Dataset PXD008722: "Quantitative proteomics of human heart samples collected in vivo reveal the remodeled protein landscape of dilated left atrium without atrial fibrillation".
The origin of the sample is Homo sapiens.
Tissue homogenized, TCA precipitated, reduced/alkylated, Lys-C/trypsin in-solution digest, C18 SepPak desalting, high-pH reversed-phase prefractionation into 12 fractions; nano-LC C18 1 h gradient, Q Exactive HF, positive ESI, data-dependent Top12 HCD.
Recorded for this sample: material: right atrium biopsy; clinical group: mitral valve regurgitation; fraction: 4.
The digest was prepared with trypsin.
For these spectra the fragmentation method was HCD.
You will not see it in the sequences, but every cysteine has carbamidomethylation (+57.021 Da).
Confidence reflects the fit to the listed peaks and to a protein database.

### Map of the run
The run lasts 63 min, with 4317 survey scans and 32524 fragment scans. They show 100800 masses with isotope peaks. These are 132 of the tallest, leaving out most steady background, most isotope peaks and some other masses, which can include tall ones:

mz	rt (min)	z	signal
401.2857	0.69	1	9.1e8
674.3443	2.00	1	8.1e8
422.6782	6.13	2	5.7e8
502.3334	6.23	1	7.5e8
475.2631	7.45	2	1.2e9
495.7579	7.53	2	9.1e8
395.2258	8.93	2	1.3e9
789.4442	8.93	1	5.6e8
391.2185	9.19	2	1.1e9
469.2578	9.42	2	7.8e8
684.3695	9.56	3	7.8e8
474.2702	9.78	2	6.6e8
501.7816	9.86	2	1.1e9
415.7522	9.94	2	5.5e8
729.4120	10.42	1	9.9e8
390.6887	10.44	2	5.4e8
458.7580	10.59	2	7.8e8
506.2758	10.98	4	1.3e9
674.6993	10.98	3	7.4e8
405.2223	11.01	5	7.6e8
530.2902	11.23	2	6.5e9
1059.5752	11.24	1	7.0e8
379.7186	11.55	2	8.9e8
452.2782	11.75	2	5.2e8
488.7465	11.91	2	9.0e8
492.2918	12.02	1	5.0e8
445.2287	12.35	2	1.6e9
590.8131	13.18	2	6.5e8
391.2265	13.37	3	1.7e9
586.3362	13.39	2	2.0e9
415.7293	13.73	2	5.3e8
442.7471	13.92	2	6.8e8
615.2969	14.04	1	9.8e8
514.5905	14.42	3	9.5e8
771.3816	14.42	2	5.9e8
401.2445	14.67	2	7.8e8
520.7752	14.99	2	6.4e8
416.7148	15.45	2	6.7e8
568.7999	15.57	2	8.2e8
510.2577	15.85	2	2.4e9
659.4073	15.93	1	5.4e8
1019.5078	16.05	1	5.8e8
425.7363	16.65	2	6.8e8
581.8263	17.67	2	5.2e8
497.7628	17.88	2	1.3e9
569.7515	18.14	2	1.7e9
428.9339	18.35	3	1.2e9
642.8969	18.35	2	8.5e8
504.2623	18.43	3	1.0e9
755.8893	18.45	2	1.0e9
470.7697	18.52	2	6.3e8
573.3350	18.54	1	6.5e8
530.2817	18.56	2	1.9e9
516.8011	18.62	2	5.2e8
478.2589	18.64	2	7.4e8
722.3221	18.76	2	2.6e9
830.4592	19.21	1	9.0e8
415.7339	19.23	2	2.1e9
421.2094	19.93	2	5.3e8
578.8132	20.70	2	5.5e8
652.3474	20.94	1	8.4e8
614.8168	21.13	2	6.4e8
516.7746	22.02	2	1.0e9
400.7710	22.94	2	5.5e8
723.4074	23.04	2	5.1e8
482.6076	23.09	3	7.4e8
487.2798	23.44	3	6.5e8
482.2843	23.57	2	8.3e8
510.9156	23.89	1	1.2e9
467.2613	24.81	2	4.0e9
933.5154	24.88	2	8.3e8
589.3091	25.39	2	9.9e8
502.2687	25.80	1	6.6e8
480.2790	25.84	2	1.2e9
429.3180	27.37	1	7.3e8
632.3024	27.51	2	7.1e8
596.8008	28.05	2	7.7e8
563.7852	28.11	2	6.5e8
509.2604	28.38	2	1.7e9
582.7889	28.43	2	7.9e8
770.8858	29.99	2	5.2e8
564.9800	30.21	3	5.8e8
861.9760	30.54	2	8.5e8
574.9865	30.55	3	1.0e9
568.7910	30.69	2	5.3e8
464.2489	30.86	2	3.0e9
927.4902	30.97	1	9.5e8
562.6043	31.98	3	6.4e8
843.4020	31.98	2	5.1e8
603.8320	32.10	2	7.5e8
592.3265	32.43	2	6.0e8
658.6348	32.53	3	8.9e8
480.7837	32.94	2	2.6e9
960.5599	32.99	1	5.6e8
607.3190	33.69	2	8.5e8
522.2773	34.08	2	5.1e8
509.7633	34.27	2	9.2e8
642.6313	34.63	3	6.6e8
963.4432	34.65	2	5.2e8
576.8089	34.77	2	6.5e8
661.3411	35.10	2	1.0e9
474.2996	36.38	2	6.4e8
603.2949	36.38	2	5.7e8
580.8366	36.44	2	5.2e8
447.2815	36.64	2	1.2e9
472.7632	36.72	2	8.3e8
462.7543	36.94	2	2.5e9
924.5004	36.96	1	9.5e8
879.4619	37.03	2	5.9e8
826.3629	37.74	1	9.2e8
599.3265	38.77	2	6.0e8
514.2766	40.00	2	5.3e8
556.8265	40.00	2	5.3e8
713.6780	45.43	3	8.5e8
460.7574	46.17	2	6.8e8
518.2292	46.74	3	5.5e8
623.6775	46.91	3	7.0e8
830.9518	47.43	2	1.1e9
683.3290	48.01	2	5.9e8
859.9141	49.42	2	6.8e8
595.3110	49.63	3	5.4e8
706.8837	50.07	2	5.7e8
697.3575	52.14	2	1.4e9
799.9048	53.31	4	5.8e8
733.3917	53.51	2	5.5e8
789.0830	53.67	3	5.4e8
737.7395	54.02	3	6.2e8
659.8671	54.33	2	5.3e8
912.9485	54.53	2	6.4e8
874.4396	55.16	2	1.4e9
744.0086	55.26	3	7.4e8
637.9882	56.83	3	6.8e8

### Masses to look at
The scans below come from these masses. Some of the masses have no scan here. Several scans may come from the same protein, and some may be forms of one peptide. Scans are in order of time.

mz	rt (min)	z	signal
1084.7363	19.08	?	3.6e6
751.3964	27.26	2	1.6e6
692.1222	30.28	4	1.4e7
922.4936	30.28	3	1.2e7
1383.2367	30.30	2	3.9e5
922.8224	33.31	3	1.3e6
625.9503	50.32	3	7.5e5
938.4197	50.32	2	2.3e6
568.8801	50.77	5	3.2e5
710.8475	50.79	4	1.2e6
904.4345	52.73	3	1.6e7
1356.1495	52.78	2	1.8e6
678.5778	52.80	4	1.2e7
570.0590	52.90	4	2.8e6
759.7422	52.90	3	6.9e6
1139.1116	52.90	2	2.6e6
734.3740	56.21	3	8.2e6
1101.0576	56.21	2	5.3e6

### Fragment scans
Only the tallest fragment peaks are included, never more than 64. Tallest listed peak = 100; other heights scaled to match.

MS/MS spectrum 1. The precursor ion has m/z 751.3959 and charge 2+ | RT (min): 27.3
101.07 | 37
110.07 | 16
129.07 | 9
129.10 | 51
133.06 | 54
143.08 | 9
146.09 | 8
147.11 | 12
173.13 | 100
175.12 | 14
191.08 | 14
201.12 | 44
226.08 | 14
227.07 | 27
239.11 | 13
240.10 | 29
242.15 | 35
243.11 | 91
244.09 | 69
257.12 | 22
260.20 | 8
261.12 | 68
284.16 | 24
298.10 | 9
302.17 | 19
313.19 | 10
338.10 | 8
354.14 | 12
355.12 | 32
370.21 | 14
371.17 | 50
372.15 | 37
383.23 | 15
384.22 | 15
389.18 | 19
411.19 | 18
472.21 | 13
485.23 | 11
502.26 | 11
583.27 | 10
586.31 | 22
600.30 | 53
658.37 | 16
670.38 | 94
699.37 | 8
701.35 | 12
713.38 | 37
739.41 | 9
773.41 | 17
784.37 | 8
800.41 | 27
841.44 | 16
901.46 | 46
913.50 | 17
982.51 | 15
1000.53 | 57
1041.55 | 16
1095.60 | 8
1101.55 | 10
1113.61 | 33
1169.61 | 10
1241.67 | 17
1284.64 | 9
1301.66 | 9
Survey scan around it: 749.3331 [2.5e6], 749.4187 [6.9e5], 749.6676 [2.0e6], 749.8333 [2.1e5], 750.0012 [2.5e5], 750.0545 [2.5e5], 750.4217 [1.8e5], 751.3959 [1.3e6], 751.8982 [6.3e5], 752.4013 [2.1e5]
Peptide candidates:
1. TVTVKEDQVLQQN (secure)
Protein: Myosin-6 (MYH6, P13533)
Assignments:
immonium Q: 101.07
y1: 133.06
a2: 173.13
b2: 201.12
internal LQ: 242.15
y2-H2O: 243.11
y2-NH3: 244.09
internal QQ: 257.12
y2: 261.12
b3-H2O: 284.16
b3: 302.17
internal LQQ: 370.21
y3-H2O: 371.17
y3-NH3: 372.15
b4-H2O: 383.23
y3: 389.18
internal EDQV: 472.21
y4-NH3: 485.23
y4: 502.26
b6: 658.37
b7: 773.41
b8: 901.46
b9-H2O: 982.51
b9: 1000.53
b10-H2O: 1095.60
y9: 1101.55
b10: 1113.61
b11: 1241.67
y11-NH3: 1284.64
y11: 1301.66

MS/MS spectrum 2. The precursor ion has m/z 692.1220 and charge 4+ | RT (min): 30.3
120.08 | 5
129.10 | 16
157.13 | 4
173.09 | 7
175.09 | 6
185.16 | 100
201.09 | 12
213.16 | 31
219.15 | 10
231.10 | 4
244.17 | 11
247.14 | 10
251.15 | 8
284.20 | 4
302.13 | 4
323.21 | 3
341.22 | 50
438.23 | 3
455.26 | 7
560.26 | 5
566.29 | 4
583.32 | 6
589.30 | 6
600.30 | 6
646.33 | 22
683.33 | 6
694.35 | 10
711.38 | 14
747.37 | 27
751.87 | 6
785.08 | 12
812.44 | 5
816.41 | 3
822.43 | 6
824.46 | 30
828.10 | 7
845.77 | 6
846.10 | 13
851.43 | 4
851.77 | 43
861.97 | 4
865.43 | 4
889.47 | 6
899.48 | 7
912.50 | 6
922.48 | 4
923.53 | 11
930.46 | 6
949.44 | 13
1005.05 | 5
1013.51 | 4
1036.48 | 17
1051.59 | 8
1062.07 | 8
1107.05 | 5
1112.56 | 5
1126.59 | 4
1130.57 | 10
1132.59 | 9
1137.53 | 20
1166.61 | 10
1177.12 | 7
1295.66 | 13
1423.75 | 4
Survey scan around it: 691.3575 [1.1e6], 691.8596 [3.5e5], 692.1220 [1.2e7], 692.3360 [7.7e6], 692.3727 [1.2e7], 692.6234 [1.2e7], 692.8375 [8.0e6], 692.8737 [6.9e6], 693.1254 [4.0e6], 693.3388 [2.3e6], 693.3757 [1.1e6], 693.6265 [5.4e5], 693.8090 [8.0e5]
Peptide candidates:
1. VIAETENGKTVTVKEDQVLQQNPPK (secure)
Protein: Myosin-6 (MYH6, P13533)
Assignments:
y1-H2O: 129.10
internal AE-CO: 173.09
a2: 185.16
internal AE: 201.09
b2: 213.16
internal ET: 231.10
y2: 244.17
b3: 284.20
internal AET: 302.13
y3-H2O: 323.21
y3: 341.22
y4-NH3: 438.23
y4: 455.26
y5-NH3: 566.29
y5: 583.32
y6-NH3: 694.35
y6: 711.38
y21+++: 785.08
y14++: 812.44
y7: 824.46
y22+++: 828.10
y23+++: 851.77
y15++: 861.97
y24+++: 889.47
y16++: 912.50
y8: 923.53
y18++: 1005.05
y9: 1051.59
y19++: 1062.07
y20++: 1126.59
y10: 1166.61
y21++: 1177.12
y11: 1295.66
y12: 1423.75

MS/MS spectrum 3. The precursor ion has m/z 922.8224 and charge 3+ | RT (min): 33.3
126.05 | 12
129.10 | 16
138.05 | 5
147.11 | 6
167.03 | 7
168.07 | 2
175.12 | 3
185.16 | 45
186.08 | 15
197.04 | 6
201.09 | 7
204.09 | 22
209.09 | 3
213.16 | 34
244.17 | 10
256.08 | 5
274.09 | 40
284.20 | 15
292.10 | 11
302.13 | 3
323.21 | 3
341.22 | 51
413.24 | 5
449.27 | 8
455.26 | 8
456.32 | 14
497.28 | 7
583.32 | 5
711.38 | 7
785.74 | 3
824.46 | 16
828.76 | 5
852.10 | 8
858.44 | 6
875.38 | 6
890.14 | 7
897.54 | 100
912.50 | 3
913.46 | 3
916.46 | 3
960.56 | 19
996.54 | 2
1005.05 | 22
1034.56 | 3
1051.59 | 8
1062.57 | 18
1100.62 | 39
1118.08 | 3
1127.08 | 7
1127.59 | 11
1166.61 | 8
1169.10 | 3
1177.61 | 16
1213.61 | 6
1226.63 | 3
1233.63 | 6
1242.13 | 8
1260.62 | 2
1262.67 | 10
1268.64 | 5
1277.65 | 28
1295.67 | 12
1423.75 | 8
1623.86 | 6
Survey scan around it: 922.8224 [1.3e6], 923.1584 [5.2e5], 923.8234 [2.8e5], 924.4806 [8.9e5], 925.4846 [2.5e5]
Against scan 2, this peptide measures about 0.99 Da heavier. Shared peaks include scan 2's y6, y7, y9, y10, y11, y12, y16++ and y18++. Moved by the same mass, divided by the ion's charge: scan 2's y19++ to 1062.57, y20++ to 1127.08, y21++ to 1177.61, y23+++ to 852.10.
Peptide candidates:
1. VIAETEN[+0.9840]GKTVTVKEDQVLQQNPPK (secure)
Protein: Myosin-6 (MYH6, P13533)
Assignments:
y1-H2O: 129.10
y1: 147.11
a2: 185.16
internal AE: 201.09
b2: 213.16
y2: 244.17
b3: 284.20
internal AET: 302.13
y3-H2O: 323.21
y3: 341.22
b4: 413.24
y4: 455.26
y5: 583.32
y6: 711.38
y7: 824.46
y23+++: 852.10
b16++: 858.44
y16++: 912.50
b17-H2O++: 913.46
y18-NH3++: 996.54
y18++: 1005.05
y9-NH3: 1034.56
y9: 1051.59
y19++: 1062.57
y20-H2O++: 1118.08
y20++: 1127.08
y20++ isotope: 1127.59
y10: 1166.61
y21-NH3++: 1169.10
y21++: 1177.61
b22++: 1213.61
b12-H2O: 1226.63
y22-NH3++: 1233.63
y22++: 1242.13
y23-H2O++: 1268.64
y23++: 1277.65
y11: 1295.67
y12: 1423.75
y14: 1623.86

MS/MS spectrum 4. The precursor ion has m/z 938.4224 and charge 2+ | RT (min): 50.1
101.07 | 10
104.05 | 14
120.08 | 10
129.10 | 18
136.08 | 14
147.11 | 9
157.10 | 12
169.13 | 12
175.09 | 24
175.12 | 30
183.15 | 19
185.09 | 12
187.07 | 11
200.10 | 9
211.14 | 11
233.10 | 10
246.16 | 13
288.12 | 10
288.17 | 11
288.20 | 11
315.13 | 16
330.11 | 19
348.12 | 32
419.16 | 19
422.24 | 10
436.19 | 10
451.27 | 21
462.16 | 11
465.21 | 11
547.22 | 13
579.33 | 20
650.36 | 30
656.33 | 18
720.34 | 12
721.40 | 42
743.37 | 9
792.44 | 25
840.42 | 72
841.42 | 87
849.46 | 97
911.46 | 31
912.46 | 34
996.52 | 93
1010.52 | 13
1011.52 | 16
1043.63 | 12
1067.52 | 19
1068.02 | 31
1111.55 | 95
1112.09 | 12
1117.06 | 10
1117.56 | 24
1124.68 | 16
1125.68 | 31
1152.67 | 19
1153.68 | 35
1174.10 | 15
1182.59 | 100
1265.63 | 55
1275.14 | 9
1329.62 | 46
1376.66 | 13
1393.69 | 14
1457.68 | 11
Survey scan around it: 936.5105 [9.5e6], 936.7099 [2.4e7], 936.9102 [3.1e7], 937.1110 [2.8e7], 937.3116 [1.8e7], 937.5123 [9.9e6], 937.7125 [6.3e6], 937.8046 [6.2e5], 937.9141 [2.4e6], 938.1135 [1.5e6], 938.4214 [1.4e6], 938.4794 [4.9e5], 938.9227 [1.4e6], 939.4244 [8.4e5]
Peptide candidates:
1. MTDAQM[+15.9949]ADFGAAAQYLR (secure)
Protein: Myosin-6 (MYH6, P13533)
Assignments:
immonium Q: 101.07
immonium M: 104.05
immonium F: 120.08
immonium Y: 136.08
y1: 175.12
internal DA: 187.07
internal AQ: 200.10
b2: 233.10
internal TDA: 288.12
y2: 288.20
internal DAQ: 315.13
b3-H2O: 330.11
b3: 348.12
b4: 419.16
y3: 451.27
internal DAQM[+15.9949]: 462.16
b5: 547.22
y4: 579.33
y5: 650.36
y13-H2O++: 720.34
y6: 721.40
y7: 792.44
y8: 849.46
y9: 996.52
y10: 1111.55
y11: 1182.59
y12-CH4SO: 1265.63
y12: 1329.62
y13-CH4SO: 1393.69
y13: 1457.68

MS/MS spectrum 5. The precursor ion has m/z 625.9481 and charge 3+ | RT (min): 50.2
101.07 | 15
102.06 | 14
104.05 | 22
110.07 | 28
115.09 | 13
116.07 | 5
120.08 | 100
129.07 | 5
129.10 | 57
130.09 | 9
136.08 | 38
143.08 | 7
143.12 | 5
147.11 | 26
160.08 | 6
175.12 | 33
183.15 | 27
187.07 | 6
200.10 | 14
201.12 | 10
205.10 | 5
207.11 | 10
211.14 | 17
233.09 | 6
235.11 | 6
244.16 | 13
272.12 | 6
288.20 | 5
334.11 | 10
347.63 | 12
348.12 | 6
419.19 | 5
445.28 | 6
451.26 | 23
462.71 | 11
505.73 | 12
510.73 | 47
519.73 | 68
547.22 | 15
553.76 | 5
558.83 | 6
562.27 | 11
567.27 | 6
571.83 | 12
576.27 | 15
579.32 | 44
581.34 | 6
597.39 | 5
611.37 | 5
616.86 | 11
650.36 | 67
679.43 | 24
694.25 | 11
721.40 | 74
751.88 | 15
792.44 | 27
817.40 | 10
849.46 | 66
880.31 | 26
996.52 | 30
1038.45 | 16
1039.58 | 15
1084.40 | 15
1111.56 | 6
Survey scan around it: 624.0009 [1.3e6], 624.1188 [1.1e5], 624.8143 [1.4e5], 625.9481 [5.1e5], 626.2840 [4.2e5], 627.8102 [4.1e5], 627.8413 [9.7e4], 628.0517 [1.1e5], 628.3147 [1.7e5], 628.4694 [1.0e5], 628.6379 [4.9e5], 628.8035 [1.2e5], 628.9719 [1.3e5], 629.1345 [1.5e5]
Same neutral mass as scan 4, at another charge and at about the same time. Recurring here: scan 4's y3, y4, y5, y6, y7, y8, y9 and y10.
Peptide candidates:
1. MTDAQM[+15.9949]ADFGAAAQYLR (secure)
Protein: Myosin-6 (MYH6, P13533)
Assignments:
immonium Q: 101.07
immonium M: 104.05
internal AA-CO: 115.09
immonium F: 120.08
internal GA: 129.07
immonium Y: 136.08
internal AA: 143.08
y1: 175.12
internal DA: 187.07
internal AQ: 200.10
a2: 205.10
b2: 233.09
y2: 288.20
internal M[+15.9949]AD: 334.11
b3: 348.12
y3: 451.26
b5: 547.22
y4: 579.32
y5: 650.36
b6: 694.25
y6: 721.40
y7: 792.44
y8: 849.46
b8: 880.31
y9: 996.52
b10: 1084.40
y10: 1111.56

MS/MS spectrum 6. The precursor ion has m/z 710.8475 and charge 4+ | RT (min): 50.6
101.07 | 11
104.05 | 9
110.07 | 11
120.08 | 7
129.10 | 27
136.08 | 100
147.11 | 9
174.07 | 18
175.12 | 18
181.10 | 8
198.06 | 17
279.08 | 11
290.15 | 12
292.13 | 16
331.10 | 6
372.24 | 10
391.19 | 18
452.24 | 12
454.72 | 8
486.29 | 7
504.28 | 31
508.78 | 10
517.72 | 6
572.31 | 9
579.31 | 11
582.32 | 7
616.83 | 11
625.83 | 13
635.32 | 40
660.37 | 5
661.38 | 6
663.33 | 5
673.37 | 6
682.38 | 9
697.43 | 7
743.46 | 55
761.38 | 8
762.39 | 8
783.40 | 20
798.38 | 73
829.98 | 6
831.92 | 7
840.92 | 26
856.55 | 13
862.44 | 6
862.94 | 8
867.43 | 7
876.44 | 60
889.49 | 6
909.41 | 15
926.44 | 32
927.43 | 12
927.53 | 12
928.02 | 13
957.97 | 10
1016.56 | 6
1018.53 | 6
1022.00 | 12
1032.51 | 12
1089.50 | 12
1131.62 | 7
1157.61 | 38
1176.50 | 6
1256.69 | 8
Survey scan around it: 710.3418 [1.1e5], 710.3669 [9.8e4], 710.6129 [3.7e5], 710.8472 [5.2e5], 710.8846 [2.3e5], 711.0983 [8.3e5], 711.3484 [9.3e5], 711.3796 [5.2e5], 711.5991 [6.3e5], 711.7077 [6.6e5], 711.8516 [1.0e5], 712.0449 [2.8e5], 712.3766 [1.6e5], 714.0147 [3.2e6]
Peptide candidates:
1. KRSEAPPHIFSISDN[+0.9840]AYQYMLTDR (secure)
Protein: Myosin-6 (MYH6, P13533) (or a close relative)
Assignments:
immonium Q: 101.07
immonium M: 104.05
immonium H: 110.07
immonium F: 120.08
immonium Y: 136.08
y1: 175.12
y2: 290.15
internal YQ: 292.13
b3: 372.24
y3: 391.19
b8++: 452.24
y7-H2O++: 454.72
y4: 504.28
b9++: 508.78
b5: 572.31
b10++: 582.32
b11-H2O++: 616.83
b11++: 625.83
y5: 635.32
b12-H2O++: 673.37
b12++: 682.38
b14++: 783.40
y6: 798.38
b15-H2O++: 831.92
b15++: 840.92
b16-H2O++: 867.43
b16++: 876.44
y7-NH3: 909.41
y7: 926.44
b17++: 957.97
b9: 1016.56
b18++: 1022.00
y8: 1089.50

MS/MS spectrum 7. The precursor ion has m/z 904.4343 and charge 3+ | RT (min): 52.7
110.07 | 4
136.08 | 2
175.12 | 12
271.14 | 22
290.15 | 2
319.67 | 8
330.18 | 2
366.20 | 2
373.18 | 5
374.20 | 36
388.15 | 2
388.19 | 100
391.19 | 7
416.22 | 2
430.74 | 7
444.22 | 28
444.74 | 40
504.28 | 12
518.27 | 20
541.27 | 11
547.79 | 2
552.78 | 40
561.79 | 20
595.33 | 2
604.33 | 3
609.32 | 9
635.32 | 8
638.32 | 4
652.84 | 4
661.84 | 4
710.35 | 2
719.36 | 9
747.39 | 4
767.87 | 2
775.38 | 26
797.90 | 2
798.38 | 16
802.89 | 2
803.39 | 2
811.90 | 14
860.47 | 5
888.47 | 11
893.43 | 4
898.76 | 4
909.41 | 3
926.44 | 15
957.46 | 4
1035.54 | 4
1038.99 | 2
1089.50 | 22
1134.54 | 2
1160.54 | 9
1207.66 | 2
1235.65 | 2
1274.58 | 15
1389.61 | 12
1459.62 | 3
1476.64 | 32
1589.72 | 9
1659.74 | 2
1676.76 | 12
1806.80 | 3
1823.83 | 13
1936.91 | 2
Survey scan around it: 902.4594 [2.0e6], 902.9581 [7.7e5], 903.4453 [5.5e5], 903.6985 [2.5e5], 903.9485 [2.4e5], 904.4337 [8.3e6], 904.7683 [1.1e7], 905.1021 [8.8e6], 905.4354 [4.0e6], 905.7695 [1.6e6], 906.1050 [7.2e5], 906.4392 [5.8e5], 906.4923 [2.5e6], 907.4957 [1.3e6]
Relative to scan 6, this peptide measures about 129.08 Da lighter. The peaks in common include scan 6's y1, y2, y3, y4, y5, y6, y7 and y8. Shifted by that mass, divided by the ion's charge: that scan's b16++ to 811.90 (b15++ here), b17++ to 893.43 (b16++ here), b18++ to 957.46 (b17++ here).
Peptide candidates:
1. RSEAPPHIFSISDNAYQYMLTDR (secure)
Protein: Myosin-6 (MYH6, P13533) (or a close relative)
Assignments:
immonium H: 110.07
immonium Y: 136.08
y1: 175.12
b5++: 271.14
y2: 290.15
b6++: 319.67
b3: 373.18
internal SDNA: 388.15
b7++: 388.19
y3: 391.19
a4: 416.22
b4: 444.22
b8++: 444.74
y4: 504.28
b9++: 518.27
b5: 541.27
b10-H2O++: 552.78
b10++: 561.79
b11-H2O++: 609.32
y5: 635.32
b6: 638.32
b12-H2O++: 652.84
b12++: 661.84
b13-H2O++: 710.35
b13++: 719.36
a7: 747.39
b14-NH3++: 767.87
b7: 775.38
y6: 798.38
b15-H2O++: 802.89
b15-NH3++: 803.39
b15++: 811.90
a8: 860.47
b8: 888.47
b16++: 893.43
parent-NH3+++: 898.76
y7-NH3: 909.41
y7: 926.44
b17++: 957.46
b9: 1035.54
b18++: 1038.99
y8: 1089.50
y19++: 1134.54
y9: 1160.54
a11: 1207.66
b11: 1235.65
y10: 1274.58
y11: 1389.61
y12-NH3: 1459.62
y12: 1476.64
y13: 1589.72
y14-NH3: 1659.74
y14: 1676.76
y15-NH3: 1806.80
y15: 1823.83
y16: 1936.91

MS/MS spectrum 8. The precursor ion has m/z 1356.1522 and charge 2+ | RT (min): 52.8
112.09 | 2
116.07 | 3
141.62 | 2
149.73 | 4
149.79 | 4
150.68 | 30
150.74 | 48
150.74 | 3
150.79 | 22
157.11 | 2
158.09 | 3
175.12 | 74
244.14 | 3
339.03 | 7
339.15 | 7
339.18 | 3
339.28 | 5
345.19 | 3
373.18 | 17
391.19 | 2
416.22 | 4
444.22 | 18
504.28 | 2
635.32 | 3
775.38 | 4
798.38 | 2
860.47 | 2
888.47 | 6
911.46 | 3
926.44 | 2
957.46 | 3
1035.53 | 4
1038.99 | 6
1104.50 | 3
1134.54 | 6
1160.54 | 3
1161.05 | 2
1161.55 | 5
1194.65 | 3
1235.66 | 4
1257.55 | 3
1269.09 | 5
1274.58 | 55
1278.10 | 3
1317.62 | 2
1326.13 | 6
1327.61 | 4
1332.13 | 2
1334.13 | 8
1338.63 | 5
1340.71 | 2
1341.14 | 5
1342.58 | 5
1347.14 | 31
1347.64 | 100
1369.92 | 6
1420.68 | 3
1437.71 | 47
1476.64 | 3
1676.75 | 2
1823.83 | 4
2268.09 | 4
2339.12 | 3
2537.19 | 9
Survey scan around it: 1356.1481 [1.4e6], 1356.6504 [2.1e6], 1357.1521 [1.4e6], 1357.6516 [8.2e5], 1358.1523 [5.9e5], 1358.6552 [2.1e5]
Same neutral mass as scan 7, at another charge and at about the same time. The peaks in common include scan 7's y6, y7, y9, y10, y12, y14, y15 and y19++.
Peptide candidates:
1. RSEAPPHIFSISDNAYQYMLTDR (secure)
Protein: Myosin-6 (MYH6, P13533) (or a close relative)
Assignments:
immonium R-NH3: 112.09
y1-H2O: 157.11
y1-NH3: 158.09
y1: 175.12
b2: 244.14
a3: 345.19
b3: 373.18
y3: 391.19
a4: 416.22
b4: 444.22
y4: 504.28
y5: 635.32
b7: 775.38
y6: 798.38
a8: 860.47
b8: 888.47
y7: 926.44
b17++: 957.46
b9: 1035.53
b18++: 1038.99
b19++: 1104.50
y19++: 1134.54
y9: 1160.54
b20++: 1161.05
y20-NH3++: 1161.55
b11: 1235.66
y10-NH3: 1257.55
b22++: 1269.09
y10: 1274.58
y22++: 1278.10
parent-H2O++: 1347.14
parent-NH3++: 1347.64
b13-NH3: 1420.68
b13: 1437.71
y12: 1476.64
y14: 1676.75
y15: 1823.83
y19: 2268.09
y20: 2339.12
b22: 2537.19

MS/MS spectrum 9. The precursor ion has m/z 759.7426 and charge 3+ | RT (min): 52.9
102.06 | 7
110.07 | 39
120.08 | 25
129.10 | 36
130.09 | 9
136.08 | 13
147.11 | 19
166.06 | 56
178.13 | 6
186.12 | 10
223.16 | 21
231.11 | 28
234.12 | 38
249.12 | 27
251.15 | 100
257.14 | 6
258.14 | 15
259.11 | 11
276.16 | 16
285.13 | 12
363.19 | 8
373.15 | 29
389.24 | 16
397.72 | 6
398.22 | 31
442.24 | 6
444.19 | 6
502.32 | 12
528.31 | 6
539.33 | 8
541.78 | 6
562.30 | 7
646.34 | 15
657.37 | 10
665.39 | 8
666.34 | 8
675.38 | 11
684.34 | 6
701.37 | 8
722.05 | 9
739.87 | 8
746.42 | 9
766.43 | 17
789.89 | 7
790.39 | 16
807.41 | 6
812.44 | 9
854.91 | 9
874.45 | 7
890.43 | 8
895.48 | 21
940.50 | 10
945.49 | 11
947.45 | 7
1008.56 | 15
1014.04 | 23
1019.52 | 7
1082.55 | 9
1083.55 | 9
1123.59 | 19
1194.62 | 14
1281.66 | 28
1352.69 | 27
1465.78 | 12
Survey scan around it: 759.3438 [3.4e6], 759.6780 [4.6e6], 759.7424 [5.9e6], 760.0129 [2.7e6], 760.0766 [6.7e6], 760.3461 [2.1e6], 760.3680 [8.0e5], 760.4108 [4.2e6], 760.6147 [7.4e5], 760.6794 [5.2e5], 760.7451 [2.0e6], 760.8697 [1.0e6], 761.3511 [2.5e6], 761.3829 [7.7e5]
Peptide candidates:
1. IHFGATGKLASADIETYLLEK (secure)
Protein: Myosin-6 (MYH6, P13533) (or a close relative)
Assignments:
immonium E: 102.06
immonium H: 110.07
immonium F: 120.08
y1-H2O: 129.10
y1-NH3: 130.09
immonium Y: 136.08
y1: 147.11
internal GK: 186.12
a2: 223.16
b2: 251.15
internal HF-CO: 257.14
y2-H2O: 258.14
y2: 276.16
internal HF: 285.13
y3: 389.24
b8-H2O++: 397.72
b3: 398.22
y4: 502.32
y9++: 562.30
y5: 665.39
b7-H2O: 666.34
b7: 684.34
y20+++: 722.05
y6: 766.43
b8: 812.44
y7: 895.48
y18++: 940.50
y8: 1008.56
y19++: 1014.04
y9: 1123.59
y10: 1194.62
y11: 1281.66
y12: 1352.69
y13: 1465.78

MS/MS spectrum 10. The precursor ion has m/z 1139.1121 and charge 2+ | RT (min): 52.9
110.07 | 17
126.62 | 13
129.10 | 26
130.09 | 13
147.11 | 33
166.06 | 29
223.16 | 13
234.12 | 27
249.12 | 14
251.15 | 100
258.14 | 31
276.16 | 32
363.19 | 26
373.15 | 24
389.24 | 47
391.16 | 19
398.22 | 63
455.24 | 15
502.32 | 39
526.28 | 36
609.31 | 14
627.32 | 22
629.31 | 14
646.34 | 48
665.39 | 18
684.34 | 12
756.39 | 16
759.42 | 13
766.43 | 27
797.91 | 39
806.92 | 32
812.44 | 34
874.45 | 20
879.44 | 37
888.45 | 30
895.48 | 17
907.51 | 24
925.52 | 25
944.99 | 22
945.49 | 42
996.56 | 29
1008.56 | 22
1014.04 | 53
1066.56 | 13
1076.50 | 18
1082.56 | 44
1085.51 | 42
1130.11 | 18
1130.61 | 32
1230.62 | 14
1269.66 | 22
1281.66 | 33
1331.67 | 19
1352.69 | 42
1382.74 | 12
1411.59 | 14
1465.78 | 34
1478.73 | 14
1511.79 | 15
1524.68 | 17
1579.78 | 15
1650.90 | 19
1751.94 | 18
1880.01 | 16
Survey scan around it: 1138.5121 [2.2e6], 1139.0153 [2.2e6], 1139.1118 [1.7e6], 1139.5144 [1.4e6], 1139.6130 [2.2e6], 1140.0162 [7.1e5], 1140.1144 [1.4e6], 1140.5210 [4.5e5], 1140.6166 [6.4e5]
Same neutral mass as scan 9, at another charge and at about the same time. The peaks in common include scan 9's y5, y6, y7, y8, y11, y12, y13 and y19++.
Peptide candidates:
1. IHFGATGKLASADIETYLLEK (secure)
Protein: Myosin-6 (MYH6, P13533) (or a close relative)
Assignments:
immonium H: 110.07
y1-H2O: 129.10
y1-NH3: 130.09
y1: 147.11
a2: 223.16
b2: 251.15
y2-H2O: 258.14
y2: 276.16
y3: 389.24
b3: 398.22
b4: 455.24
y4: 502.32
b5: 526.28
b6-H2O: 609.31
b6: 627.32
y5: 665.39
b7: 684.34
b15++: 756.39
y6: 766.43
b16-H2O++: 797.91
b16++: 806.92
b8: 812.44
b17-H2O++: 879.44
b17++: 888.45
y7: 895.48
b9-H2O: 907.51
b9: 925.52
b18++: 944.99
b18++ isotope: 945.49
b10: 996.56
y8: 1008.56
y19++: 1014.04
b11-NH3: 1066.56
y20++: 1082.56
parent-H2O++: 1130.11
parent-H2O++ isotope: 1130.61
b13: 1269.66
y11: 1281.66
y12: 1352.69
b14: 1382.74
y13: 1465.78
b15: 1511.79
y15: 1650.90
y16: 1751.94
y18: 1880.01

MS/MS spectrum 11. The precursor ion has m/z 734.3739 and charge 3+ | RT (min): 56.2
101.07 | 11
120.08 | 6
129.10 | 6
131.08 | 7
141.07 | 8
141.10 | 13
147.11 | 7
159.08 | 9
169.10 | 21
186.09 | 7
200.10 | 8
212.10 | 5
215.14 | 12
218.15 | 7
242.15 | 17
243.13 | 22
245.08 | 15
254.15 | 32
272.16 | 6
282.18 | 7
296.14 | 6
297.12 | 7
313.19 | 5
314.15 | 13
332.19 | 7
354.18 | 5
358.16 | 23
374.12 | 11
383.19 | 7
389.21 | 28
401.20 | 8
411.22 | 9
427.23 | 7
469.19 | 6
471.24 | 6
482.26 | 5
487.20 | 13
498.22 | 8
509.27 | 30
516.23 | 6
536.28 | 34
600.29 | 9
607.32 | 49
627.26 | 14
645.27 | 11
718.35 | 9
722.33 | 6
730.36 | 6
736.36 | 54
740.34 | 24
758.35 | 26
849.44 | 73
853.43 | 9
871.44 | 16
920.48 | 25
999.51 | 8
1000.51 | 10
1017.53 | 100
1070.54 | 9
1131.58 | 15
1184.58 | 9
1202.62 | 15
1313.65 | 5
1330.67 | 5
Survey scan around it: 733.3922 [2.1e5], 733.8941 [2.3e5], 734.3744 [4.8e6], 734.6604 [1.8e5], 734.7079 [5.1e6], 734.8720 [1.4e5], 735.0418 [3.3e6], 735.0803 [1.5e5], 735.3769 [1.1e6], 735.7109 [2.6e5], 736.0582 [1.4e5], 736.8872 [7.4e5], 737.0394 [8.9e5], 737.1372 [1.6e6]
Peptide candidates:
1. GTLEDQ[+0.9840]IIQANPALEAFGNAK (secure)
Protein: Myosin-6 (MYH6, P13533) (or a close relative)
Assignments:
immonium Q: 101.07
immonium F: 120.08
y1-H2O: 129.10
a2: 131.08
b2-H2O: 141.07
internal PA-CO: 141.10
y1: 147.11
b2: 159.08
internal PA: 169.10
internal AN: 186.09
internal QA: 200.10
internal NP: 212.10
internal TL: 215.14
y2: 218.15
internal IQ: 242.15
internal LE: 243.13
internal ED: 245.08
b3-H2O: 254.15
b3: 272.16
internal PAL: 282.18
internal IQA: 313.19
internal QAN: 314.15
y3: 332.19
internal ANPA: 354.18
internal LED: 358.16
internal EDQ[+0.9840]: 374.12
b4-H2O: 383.19
y4: 389.21
b4: 401.20
internal PALE: 411.22
internal IQAN: 427.23
internal DQ[+0.9840]II: 471.24
internal PALEA: 482.26
internal LEDQ[+0.9840]: 487.20
b5-H2O: 498.22
y10++: 509.27
b5: 516.23
y5: 536.28
y6: 607.32
b6-H2O: 627.26
b6: 645.27
y7-H2O: 718.35
a7: 730.36
y7: 736.36
b7-H2O: 740.34
b7: 758.35
y8: 849.44
b8-H2O: 853.43
b8: 871.44
y9: 920.48
y10-NH3: 1000.51
y10: 1017.53
b10: 1070.54
y11: 1131.58
b11: 1184.58
y12: 1202.62
y13-NH3: 1313.65
y13: 1330.67

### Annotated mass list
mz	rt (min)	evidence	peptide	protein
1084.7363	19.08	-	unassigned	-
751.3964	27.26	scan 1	TVTVKEDQVLQQN	MYH6
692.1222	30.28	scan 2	VIAETENGKTVTVKEDQVLQQNPPK	MYH6
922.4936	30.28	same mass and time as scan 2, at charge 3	VIAETENGKTVTVKEDQVLQQNPPK	MYH6
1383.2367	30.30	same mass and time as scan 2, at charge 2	VIAETENGKTVTVKEDQVLQQNPPK	MYH6
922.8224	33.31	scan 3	VIAETEN[+0.9840]GKTVTVKEDQVLQQNPPK	MYH6
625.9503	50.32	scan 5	MTDAQM[+15.9949]ADFGAAAQYLR	MYH6
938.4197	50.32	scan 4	MTDAQM[+15.9949]ADFGAAAQYLR	MYH6
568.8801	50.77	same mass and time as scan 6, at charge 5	KRSEAPPHIFSISDN[+0.9840]AYQYMLTDR	MYH6 (or a close relative)
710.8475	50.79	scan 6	KRSEAPPHIFSISDN[+0.9840]AYQYMLTDR	MYH6 (or a close relative)
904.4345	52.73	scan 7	RSEAPPHIFSISDNAYQYMLTDR	MYH6 (or a close relative)
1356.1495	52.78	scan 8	RSEAPPHIFSISDNAYQYMLTDR	MYH6 (or a close relative)
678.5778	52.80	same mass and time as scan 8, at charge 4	RSEAPPHIFSISDNAYQYMLTDR	MYH6 (or a close relative)
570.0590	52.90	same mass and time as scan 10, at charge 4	IHFGATGKLASADIETYLLEK	MYH6 (or a close relative)
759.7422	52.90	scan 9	IHFGATGKLASADIETYLLEK	MYH6 (or a close relative)
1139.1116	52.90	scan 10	IHFGATGKLASADIETYLLEK	MYH6 (or a close relative)
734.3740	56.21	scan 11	GTLEDQ[+0.9840]IIQANPALEAFGNAK	MYH6 (or a close relative)
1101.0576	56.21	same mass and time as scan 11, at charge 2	GTLEDQ[+0.9840]IIQANPALEAFGNAK	MYH6 (or a close relative)

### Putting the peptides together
- Scans 1, 2, 3, 4, 5, 6, 7, 8, 9, 10 and 11: 7 peptides of Myosin-6 (MYH6, P13533). These scans cover residues 1-17, 59-83, 146-169, 215-235 and 251-271 of its 1939 residues. 4 of the peptides could also come from a close relative.